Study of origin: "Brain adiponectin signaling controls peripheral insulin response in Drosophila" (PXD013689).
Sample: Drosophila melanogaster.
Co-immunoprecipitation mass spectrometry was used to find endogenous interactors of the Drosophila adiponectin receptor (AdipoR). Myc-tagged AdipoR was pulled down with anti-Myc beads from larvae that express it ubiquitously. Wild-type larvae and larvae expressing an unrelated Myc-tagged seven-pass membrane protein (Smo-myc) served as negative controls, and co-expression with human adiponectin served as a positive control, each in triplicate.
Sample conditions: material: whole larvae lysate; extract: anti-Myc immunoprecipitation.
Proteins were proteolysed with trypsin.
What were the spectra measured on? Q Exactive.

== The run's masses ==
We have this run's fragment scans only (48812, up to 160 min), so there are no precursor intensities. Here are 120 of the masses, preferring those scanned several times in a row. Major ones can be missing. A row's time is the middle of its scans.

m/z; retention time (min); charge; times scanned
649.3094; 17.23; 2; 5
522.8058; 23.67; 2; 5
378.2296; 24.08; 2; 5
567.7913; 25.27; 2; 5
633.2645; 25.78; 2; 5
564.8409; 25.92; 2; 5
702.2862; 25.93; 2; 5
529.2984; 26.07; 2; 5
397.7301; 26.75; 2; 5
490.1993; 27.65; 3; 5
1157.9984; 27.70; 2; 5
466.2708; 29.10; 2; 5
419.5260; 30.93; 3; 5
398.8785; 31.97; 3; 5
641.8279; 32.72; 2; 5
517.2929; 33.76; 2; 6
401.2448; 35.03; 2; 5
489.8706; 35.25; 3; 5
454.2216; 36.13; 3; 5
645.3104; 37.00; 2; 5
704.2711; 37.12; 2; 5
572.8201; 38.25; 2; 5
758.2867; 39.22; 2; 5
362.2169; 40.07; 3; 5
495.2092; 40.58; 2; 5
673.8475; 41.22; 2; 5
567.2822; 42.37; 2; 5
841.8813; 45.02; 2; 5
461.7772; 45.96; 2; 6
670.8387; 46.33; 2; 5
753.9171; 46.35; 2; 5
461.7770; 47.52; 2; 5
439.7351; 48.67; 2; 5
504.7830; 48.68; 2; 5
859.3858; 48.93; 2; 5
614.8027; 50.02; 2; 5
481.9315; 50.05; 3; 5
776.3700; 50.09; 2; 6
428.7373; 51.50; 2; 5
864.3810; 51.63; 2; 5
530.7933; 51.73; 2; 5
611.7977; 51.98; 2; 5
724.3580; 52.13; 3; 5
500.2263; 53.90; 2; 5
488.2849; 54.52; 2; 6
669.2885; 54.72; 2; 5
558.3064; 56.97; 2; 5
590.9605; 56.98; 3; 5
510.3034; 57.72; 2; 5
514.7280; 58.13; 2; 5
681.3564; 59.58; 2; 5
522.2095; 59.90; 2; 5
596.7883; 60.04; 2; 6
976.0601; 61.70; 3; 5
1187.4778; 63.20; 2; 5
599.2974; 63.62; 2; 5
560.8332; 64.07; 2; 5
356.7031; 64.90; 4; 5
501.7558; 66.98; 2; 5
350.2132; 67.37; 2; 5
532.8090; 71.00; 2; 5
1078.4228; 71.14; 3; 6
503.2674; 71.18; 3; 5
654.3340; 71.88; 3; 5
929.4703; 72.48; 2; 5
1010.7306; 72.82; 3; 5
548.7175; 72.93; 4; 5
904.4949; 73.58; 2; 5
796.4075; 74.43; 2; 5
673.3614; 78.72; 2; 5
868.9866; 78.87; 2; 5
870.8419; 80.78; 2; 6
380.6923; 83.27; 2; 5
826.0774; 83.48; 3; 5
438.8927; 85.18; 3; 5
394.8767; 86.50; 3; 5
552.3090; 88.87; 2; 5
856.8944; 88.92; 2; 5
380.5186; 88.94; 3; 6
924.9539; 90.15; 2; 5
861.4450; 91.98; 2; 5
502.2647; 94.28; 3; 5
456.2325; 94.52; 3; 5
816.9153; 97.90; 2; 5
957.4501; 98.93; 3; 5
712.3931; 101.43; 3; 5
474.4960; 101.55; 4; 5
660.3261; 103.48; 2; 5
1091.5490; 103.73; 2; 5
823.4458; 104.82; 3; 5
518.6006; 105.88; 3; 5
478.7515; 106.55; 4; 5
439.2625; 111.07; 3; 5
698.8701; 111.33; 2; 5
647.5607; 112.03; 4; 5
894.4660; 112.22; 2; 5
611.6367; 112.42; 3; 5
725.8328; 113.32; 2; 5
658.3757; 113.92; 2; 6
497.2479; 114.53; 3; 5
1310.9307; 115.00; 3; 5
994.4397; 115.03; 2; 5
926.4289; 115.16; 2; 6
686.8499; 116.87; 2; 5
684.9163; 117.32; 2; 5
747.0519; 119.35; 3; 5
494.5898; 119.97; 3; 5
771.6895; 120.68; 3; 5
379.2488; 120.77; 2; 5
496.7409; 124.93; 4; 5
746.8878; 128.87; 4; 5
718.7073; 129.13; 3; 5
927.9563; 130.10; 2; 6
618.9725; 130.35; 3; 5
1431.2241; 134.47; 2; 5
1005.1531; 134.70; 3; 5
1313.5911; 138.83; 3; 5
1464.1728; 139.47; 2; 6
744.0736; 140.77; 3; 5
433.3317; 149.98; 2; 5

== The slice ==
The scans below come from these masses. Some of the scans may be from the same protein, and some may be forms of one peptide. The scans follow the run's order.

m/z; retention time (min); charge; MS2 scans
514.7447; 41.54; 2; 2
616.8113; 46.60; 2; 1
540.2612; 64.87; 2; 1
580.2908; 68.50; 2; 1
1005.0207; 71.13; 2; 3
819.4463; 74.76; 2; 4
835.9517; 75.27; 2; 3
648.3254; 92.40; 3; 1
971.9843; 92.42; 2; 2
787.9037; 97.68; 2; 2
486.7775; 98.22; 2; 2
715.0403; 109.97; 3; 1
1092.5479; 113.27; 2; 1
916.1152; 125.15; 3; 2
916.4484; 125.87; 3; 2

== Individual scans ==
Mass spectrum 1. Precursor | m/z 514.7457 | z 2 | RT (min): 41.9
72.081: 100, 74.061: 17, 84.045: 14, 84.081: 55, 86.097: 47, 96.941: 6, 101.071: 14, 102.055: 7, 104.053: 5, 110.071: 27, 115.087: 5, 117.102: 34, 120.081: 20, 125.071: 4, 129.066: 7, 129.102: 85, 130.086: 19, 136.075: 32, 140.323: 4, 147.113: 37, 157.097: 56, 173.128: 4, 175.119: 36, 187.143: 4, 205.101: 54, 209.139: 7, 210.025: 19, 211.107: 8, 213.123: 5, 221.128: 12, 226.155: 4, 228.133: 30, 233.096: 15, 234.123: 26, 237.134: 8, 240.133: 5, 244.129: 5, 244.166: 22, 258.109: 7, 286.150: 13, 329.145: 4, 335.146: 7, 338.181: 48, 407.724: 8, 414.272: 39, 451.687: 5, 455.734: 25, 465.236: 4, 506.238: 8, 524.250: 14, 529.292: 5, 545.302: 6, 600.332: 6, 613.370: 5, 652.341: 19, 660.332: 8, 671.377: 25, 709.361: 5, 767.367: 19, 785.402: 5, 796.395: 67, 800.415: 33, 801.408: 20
Annotation:
y1 175.12
y5 652.34
y6 709.36
y7 796.40
b2 233.10
y2-NH3 286.15
a1 74.06
a2 205.10
imm(V) 72.08
imm(Q-NH3) 84.05
imm(Q) 101.07
imm(M) 104.05
imm(Y) 136.08
Proposed sequence: TMSGSYVQR [75%]; alternatively something else [25%]

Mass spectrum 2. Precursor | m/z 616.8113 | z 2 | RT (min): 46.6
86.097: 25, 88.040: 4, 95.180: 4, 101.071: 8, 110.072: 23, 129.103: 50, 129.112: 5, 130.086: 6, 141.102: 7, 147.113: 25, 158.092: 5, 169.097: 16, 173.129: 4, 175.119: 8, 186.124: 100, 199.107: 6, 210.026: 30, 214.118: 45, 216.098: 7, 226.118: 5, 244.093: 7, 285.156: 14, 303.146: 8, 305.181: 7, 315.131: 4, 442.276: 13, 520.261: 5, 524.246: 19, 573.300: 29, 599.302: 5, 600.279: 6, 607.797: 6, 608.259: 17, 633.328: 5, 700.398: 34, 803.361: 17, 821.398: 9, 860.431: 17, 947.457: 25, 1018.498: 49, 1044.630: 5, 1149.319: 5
Annotation:
y1 147.11
y3 305.18
y7 700.40
y8 860.43
y9 947.46
y10 1018.50
b2 214.12
b3 285.16
y1-H2O 129.10
y1-NH3 130.09
a2 186.12
parent-NH3^2 607.80
imm(L/I) 86.10
Proposed sequence: NVASC[Carbamidomethyl]PNAIASK selected as M+1 [99%]

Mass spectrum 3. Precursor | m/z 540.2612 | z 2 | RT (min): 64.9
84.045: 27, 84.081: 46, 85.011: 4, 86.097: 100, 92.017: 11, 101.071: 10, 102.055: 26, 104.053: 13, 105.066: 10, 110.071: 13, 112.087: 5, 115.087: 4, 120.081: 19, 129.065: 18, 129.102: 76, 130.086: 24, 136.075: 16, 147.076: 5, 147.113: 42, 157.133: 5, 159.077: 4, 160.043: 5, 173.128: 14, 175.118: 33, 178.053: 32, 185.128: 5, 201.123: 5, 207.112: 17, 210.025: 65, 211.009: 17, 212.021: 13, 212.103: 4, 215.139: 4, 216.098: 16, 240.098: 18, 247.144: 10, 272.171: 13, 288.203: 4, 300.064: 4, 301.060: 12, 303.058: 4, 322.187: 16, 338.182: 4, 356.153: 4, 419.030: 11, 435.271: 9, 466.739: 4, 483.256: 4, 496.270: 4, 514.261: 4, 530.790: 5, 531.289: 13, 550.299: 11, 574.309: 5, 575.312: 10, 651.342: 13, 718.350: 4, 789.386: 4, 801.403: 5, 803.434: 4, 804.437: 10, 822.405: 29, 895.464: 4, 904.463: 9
Annotation:
y1 175.12
y2 322.19
y3 435.27
y4 550.30
y5 651.34
y7 822.41
y8-H2O^2 466.74
b2-H2O 240.10
a1 102.06
imm(E-H2O) 84.05
imm(L/I) 86.10
imm(Q) 101.07
imm(R-NH3) 112.09
imm(F) 120.08
Proposed sequence: EQGNTDIFR [99%]

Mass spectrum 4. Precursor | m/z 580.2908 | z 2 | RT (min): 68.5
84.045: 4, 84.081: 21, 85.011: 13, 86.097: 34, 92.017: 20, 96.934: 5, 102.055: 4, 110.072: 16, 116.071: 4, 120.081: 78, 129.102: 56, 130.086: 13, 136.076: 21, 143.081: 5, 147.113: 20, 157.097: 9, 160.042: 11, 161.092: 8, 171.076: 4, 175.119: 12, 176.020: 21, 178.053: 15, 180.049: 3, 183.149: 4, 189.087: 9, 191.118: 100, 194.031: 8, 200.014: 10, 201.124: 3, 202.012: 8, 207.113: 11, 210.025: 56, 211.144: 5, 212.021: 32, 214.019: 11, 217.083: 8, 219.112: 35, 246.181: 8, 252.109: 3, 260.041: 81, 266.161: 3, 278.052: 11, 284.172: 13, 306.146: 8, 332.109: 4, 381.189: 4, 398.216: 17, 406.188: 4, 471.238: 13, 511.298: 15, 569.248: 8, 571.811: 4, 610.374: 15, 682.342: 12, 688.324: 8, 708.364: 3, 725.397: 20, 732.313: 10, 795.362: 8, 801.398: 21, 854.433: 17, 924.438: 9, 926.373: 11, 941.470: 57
Annotation:
y1 147.11
y2 284.17
y3 398.22
y4 511.30
y5 610.37
y6 725.40
y7 854.43
y8 941.47
y8^2 471.24
b2 219.11
b3 306.15
y1-H2O 129.10
y1-NH3 130.09
y2-H2O 266.16
y3-NH3 381.19
y6-NH3 708.36
y8-NH3 924.44
a2 191.12
internal SE-CO 189.09
internal SE 217.08
internal NH 252.11
internal SED 332.11
imm(E-H2O) 84.05
imm(K-NH3) 84.08
imm(L/I) 86.10
imm(E) 102.06
imm(H) 110.07
imm(F) 120.08
Proposed sequence: AFSEDVLNHK [99%]

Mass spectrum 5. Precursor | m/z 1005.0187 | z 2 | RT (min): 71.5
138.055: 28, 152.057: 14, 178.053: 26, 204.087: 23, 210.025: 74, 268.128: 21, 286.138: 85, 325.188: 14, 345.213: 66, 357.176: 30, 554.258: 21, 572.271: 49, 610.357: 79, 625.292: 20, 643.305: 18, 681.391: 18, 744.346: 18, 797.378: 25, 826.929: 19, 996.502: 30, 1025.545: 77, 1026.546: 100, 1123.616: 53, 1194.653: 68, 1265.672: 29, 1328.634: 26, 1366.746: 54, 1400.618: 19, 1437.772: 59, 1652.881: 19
Annotation:
y3 345.21
y6 610.36
y7 681.39
y12 1123.62
y13 1194.65
y14 1265.67
y15 1366.75
y16 1437.77
y18 1652.88
y18^2 826.93
b3 286.14
b4 357.18
b6 572.27
b7 643.31
b8 744.35
b15 1328.63
b3-H2O 268.13
b6-H2O 554.26
b7-H2O 625.29
b9-H2O 797.38
parent-NH3^2 996.50
Proposed sequence: [Acetyl]-ATAANTATAAGAAKDAPPAPTK [90%]

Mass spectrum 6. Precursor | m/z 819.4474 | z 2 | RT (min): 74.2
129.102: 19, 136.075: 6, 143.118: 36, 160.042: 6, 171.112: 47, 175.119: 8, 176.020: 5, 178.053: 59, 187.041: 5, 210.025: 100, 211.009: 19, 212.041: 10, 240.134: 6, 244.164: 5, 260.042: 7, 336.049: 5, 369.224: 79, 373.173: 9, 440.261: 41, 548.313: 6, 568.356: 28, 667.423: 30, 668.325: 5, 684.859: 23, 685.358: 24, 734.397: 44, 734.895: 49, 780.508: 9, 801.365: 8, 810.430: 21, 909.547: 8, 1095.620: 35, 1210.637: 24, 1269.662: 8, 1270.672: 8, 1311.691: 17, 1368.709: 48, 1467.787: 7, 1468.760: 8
Annotation:
y1 175.12
y3 369.22
y4 440.26
y5 568.36
y6 667.42
y7 780.51
y8 909.55
y10 1095.62
y10^2 548.31
y11 1210.64
y12 1311.69
y13 1368.71
y13^2 684.86
y14 1467.79
y14^2 734.40
b2 171.11
b13 1269.66
a2 143.12
internal VGTD 373.17
y13^2 M+1 685.36
y14^2 M+1 734.90
b13 M+1 1270.67
Proposed sequence: AVVGTDGEEIVKAPPR [99%]

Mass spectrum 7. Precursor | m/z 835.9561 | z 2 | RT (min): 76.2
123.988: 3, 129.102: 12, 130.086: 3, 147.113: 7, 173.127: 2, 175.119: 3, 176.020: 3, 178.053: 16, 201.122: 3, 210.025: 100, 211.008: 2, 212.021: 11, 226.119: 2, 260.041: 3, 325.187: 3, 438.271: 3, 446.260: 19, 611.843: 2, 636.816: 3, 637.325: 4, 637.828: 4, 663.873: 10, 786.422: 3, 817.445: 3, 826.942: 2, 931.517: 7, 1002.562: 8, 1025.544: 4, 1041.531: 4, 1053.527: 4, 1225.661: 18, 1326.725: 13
Annotation:
y1 147.11
y4 446.26
y8 931.52
y9 1002.56
y12 1326.73
y12^2 663.87
y15^2 786.42
b2 201.12
b12 1225.66
y1-H2O 129.10
y1-NH3 130.09
a2 173.13
parent-H2O^2 826.94
internal PNL 325.19
Proposed sequence: VTGSPNLATLRDPTTK [90%]

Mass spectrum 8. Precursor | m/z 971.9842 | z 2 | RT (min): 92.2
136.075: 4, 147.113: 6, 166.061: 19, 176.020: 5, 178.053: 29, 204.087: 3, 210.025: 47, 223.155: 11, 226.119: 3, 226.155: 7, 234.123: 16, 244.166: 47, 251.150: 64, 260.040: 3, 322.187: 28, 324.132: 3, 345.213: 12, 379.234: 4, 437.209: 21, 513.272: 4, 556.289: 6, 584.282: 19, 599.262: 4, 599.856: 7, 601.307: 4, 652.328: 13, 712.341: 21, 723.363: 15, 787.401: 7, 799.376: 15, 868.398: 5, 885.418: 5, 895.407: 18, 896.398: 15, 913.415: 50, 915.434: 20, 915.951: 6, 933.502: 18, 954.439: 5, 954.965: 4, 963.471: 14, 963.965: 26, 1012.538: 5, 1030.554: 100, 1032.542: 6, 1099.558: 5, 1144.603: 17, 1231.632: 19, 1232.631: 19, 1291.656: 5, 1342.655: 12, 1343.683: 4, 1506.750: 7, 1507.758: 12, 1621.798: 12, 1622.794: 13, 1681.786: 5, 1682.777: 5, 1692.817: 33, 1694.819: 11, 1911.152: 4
Annotation:
y1 147.11
y2 244.17
y3 345.21
y6 652.33
y7 723.36
y9 933.50
y10 1030.55
y11 1144.60
y12 1231.63
y14 1506.75
y15 1621.80
y16 1692.82
y17^2 915.43
b2 251.15
b3 322.19
b4 437.21
b5 584.28
b6 712.34
b7 799.38
b8 913.42
b12 1291.66
y2-H2O 226.16
y10-H2O 1012.54
y13-NH3 1342.66
b8-H2O 895.41
b8-NH3 896.40
b16-H2O 1681.79
b16-NH3 1682.78
a2 223.16
a5 556.29
a8 885.42
parent-NH3^2 963.47
internal HAD 324.13
internal PPIA 379.23
imm(Y) 136.08
parent-NH3^2 M+1 963.97
y12 M+1 1232.63
y15 M+1 1622.79
Proposed sequence: LHADFQSNPPIAGSYTPK [99%]

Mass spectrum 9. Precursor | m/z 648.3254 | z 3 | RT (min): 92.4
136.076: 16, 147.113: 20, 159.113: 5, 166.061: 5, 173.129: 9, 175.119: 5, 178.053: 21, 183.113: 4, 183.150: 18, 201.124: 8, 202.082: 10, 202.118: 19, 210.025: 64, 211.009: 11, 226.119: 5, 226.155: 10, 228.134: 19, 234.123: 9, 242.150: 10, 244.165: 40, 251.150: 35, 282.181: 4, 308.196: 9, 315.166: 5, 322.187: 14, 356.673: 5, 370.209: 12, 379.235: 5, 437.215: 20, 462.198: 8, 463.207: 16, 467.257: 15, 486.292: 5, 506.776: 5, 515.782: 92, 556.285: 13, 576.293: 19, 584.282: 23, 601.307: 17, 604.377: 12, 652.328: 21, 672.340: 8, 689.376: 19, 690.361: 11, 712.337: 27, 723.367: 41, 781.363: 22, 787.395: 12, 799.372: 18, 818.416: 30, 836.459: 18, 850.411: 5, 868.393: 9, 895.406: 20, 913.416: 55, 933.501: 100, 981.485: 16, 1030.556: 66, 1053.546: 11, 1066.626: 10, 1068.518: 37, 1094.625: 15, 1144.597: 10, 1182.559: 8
Same neutral mass as scan 8, in a different charge state and at about the same time. Shared peaks include scan 8's b8, y1, y2, y6, y7, y9, y10 and y11.
Annotation:
y1 147.11
y2 244.17
y6 652.33
y7 723.37
y8 836.46
y9 933.50
y9^2 467.26
y10 1030.56
y10^2 515.78
y11 1144.60
b2 251.15
b3 322.19
b4 437.22
b5 584.28
b6 712.34
b6^2 356.67
b7 799.37
b8 913.42
b16^2 850.41
y2-H2O 226.16
y10-H2O^2 506.78
b7-H2O 781.36
b8-H2O 895.41
a5 556.29
internal SN 202.08
internal IAG 242.15
internal PIA 282.18
internal PPI 308.20
internal PPIA 379.24
internal ADFQ 462.20
imm(Y) 136.08
Proposed sequence: LHADFQSNPPIAGSYTPK [99%]

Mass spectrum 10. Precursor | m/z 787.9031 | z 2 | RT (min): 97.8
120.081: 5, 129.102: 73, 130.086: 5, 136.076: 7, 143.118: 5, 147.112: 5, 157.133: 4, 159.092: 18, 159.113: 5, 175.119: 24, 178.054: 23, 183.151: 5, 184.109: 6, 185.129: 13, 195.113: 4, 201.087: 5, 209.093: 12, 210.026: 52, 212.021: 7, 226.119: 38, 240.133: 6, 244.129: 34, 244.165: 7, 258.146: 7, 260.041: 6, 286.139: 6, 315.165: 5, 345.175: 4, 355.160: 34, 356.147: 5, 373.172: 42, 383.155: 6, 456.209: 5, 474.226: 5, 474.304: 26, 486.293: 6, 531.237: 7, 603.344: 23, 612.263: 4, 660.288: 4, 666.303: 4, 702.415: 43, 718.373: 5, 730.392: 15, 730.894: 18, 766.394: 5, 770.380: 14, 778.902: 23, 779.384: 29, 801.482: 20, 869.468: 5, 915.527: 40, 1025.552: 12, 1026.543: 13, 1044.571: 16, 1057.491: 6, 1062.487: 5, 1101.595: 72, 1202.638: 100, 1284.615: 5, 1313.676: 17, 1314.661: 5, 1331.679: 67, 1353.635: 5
Annotation:
y1 175.12
y4 474.30
y5 603.34
y6 702.42
y7 801.48
y8 915.53
y9 1044.57
y10 1101.60
y11 1202.64
y12 1331.68
y13^2 730.39
b2 244.13
b3 373.17
b5 531.24
b6 660.29
y12-H2O 1313.68
y12-NH3 1314.66
b2-H2O 226.12
b3-H2O 355.16
b3-NH3 356.15
b4-H2O 456.21
a3 345.18
parent-H2O^2 778.90
internal KE-H2O 240.13
internal KE 258.15
y13^2 M+1 730.89
Proposed sequence: DKETGENVVESIVR [99%]

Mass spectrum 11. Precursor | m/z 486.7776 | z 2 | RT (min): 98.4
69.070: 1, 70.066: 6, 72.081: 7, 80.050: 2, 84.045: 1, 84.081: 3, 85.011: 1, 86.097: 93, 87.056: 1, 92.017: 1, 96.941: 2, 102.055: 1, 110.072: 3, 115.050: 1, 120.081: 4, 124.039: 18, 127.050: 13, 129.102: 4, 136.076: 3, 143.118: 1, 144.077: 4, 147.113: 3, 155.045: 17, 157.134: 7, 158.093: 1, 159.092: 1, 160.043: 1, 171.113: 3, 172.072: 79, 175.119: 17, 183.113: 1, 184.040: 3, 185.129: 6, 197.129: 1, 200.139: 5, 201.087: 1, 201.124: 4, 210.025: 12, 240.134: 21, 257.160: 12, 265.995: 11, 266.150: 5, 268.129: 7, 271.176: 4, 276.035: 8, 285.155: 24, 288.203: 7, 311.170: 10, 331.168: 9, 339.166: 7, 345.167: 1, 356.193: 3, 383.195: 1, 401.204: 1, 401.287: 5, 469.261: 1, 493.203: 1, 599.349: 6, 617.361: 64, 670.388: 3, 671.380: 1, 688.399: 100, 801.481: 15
Annotation:
y1 175.12
y2 288.20
y3 401.29
y5 617.36
y6 688.40
y7 801.48
b2 172.07
b3 285.16
b4 356.19
y1-NH3 158.09
y2-NH3 271.18
y5-H2O 599.35
y6-H2O 670.39
b2-NH3 155.05
b3-NH3 268.13
b4-NH3 339.17
a2 144.08
a3 257.16
internal IA-CO 157.13
internal SL-H2O 183.11
internal IA 185.13
internal AE 201.09
internal SL 201.12
internal IAES 401.20
imm(E-H2O) 84.05
imm(L/I) 86.10
imm(N) 87.06
imm(E) 102.06
Proposed sequence: GNIAESLLR [99%]

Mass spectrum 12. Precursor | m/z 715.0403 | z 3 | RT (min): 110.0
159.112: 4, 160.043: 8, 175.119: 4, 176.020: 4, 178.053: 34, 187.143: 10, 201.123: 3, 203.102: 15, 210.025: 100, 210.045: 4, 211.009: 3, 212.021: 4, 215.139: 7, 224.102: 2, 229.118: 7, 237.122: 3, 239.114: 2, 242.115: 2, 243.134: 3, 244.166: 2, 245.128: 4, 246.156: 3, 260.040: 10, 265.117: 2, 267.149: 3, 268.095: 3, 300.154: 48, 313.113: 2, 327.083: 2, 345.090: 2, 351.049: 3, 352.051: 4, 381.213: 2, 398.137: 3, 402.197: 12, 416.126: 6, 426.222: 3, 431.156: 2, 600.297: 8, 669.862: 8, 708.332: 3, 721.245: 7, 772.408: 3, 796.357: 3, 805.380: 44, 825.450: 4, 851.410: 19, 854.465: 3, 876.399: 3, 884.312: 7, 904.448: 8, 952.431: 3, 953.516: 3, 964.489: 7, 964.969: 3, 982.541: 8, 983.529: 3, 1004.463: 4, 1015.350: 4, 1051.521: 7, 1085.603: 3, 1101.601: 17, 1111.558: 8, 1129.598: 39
Annotation:
y1 175.12
y2 246.16
y6 708.33
y7 805.38
y8 904.45
y14^2 772.41
b2 229.12
b3 300.15
b6 600.30
b11 1111.56
b13^2 669.86
a2 201.12
Proposed sequence: LDADGKPDLSVKVPFADEAR [90%]

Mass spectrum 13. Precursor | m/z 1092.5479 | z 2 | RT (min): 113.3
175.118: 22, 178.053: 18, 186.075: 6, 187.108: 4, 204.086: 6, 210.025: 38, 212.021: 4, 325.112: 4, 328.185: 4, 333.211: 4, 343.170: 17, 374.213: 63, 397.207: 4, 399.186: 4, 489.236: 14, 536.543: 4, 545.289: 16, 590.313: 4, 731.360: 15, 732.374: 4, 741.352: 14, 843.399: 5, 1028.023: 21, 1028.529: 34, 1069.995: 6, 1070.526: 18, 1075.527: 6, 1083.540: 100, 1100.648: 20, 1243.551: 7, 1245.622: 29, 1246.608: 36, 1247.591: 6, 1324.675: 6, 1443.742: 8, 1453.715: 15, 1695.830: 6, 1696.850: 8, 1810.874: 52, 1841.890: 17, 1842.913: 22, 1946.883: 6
Annotation:
y1 175.12
y3 374.21
y4 489.24
y6 731.36
y12 1443.74
y16 1841.89
y18^2 1028.02
b3 343.17
b7 741.35
b12 1324.68
b13 1453.72
b15 1695.83
b16 1810.87
parent-H2O^2 1083.54
internal PTAE 399.19
y18^2 M+1 1028.53
Proposed sequence: EGRPTAEQQTLIELEDQAR [90%]

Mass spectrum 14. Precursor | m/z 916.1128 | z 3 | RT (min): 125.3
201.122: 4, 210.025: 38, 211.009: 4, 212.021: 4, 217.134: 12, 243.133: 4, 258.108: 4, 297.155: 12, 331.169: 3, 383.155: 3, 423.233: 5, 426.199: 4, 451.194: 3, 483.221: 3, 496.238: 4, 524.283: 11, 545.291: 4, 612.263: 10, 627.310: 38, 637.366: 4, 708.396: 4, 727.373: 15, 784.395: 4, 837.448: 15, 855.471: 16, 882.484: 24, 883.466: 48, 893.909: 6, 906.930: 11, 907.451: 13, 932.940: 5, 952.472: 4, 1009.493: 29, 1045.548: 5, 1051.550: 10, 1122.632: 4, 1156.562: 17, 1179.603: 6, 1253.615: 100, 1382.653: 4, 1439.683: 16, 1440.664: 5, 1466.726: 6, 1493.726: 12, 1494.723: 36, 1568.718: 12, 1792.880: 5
Annotation:
y3 423.23
y4 524.28
y5 637.37
y6 708.40
y7 837.45
y8 952.47
y9 1009.49
y10 1156.56
y11 1253.62
y11^2 627.31
y12 1382.65
y13 1439.68
y14 1568.72
y17^2 932.94
b3 331.17
b9 882.48
b15 1493.73
y9-H2O^2 496.24
internal QE 258.11
internal PAQ 297.16
internal PAQE 426.20
internal PAQEG 483.22
internal PAQEGE 612.26
Proposed sequence: SSRPALNGVPAQEGEPFGDEALTFTR [90%]

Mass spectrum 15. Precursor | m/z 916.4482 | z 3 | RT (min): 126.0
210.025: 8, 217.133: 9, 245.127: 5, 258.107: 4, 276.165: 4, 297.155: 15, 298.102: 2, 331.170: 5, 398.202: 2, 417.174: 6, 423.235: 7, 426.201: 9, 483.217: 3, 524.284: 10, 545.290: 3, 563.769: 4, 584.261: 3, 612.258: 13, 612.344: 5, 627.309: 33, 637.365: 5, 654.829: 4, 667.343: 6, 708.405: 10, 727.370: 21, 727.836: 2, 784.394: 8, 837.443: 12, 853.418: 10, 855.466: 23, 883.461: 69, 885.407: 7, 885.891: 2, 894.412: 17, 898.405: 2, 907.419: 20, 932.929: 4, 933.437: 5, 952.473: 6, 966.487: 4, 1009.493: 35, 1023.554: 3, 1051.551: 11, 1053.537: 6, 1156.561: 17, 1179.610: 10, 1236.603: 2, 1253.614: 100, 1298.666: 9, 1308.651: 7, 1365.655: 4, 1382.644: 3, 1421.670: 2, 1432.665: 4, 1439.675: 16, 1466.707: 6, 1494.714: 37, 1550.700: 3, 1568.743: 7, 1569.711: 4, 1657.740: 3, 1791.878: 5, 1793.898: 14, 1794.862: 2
Compared with scan 14, the neutral mass is about 1.01 Da heavier. Recurring here: that scan's y8, y9, y10, y11, y11^2, y12, y13 and y17^2. Moved by the same mass: that scan's b15 to 1494.71.
Annotation:
y2 276.17
y3 423.24
y4 524.28
y5 637.37
y6 708.41
y7 837.44
y8 952.47
y9 1009.49
y10 1156.56
y11 1253.61
y11^2 627.31
y12 1382.64
y13 1439.68
y17^2 932.93
b3 331.17
b6 612.34
b7 727.37
b8 784.39
b9 883.46
b11 1051.55
b12 1179.61
b13 1308.65
b13^2 654.83
b15 1494.71
y13-H2O 1421.67
y14-H2O 1550.70
a9 855.47
a11 1023.55
internal PF-CO 217.13
internal PF 245.13
internal QE 258.11
internal PAQ 297.16
internal PFGD 417.17
internal PAQE 426.20
internal PAQEG 483.22
internal PAQEGE 612.26
y17^2 M+1 933.44
Proposed sequence: SSRPALN[Deamidated]GVPAQEGEPFGDEALTFTR [99%]

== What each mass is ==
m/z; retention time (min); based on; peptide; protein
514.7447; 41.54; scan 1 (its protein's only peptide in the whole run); TMSGSYVQR (uncertain); Trimethyllysine dioxygenase, mitochondrial (Q4V6C2), if the peptide is right (rests on one peptide)
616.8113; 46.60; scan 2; NVASC[Carbamidomethyl]PNAIASK selected as M+1; Sarm
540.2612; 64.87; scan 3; EQGNTDIFR; Sarm
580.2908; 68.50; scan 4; AFSEDVLNHK; Tudor-SN
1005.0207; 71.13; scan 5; [Acetyl]-ATAANTATAAGAAKDAPPAPTK; Tudor-SN
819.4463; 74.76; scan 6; AVVGTDGEEIVKAPPR; Tudor-SN
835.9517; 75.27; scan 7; VTGSPNLATLRDPTTK; Tudor-SN
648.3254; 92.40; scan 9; LHADFQSNPPIAGSYTPK; Tudor-SN
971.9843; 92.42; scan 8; LHADFQSNPPIAGSYTPK; Tudor-SN
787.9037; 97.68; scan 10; DKETGENVVESIVR; Tudor-SN
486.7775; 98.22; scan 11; GNIAESLLR; Tudor-SN
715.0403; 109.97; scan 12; LDADGKPDLSVKVPFADEAR; Tudor-SN
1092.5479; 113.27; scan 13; EGRPTAEQQTLIELEDQAR; Tudor-SN
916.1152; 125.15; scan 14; SSRPALNGVPAQEGEPFGDEALTFTR; Tudor-SN
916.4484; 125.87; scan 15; SSRPALN[Deamidated]GVPAQEGEPFGDEALTFTR; Tudor-SN

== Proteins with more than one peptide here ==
- Scans 2 and 3: 2 peptides of NAD(+) hydrolase sarm1 (Sarm, Q6IDD9). These scans cover residues 637-645 and 655-666 of its 1360 residues.
- Scans 4, 5, 6, 7, 8, 9, 10, 11, 12, 13, 14 and 15: 10 peptides of Staphylococcal nuclease domain-containing protein 1 (Tudor-SN, Q9W0S7). These scans cover residues 2-23, 118-131, 140-158, 235-254, 287-295, 386-401, 573-598, 734-751, 834-843 and 852-867 of its 926 residues.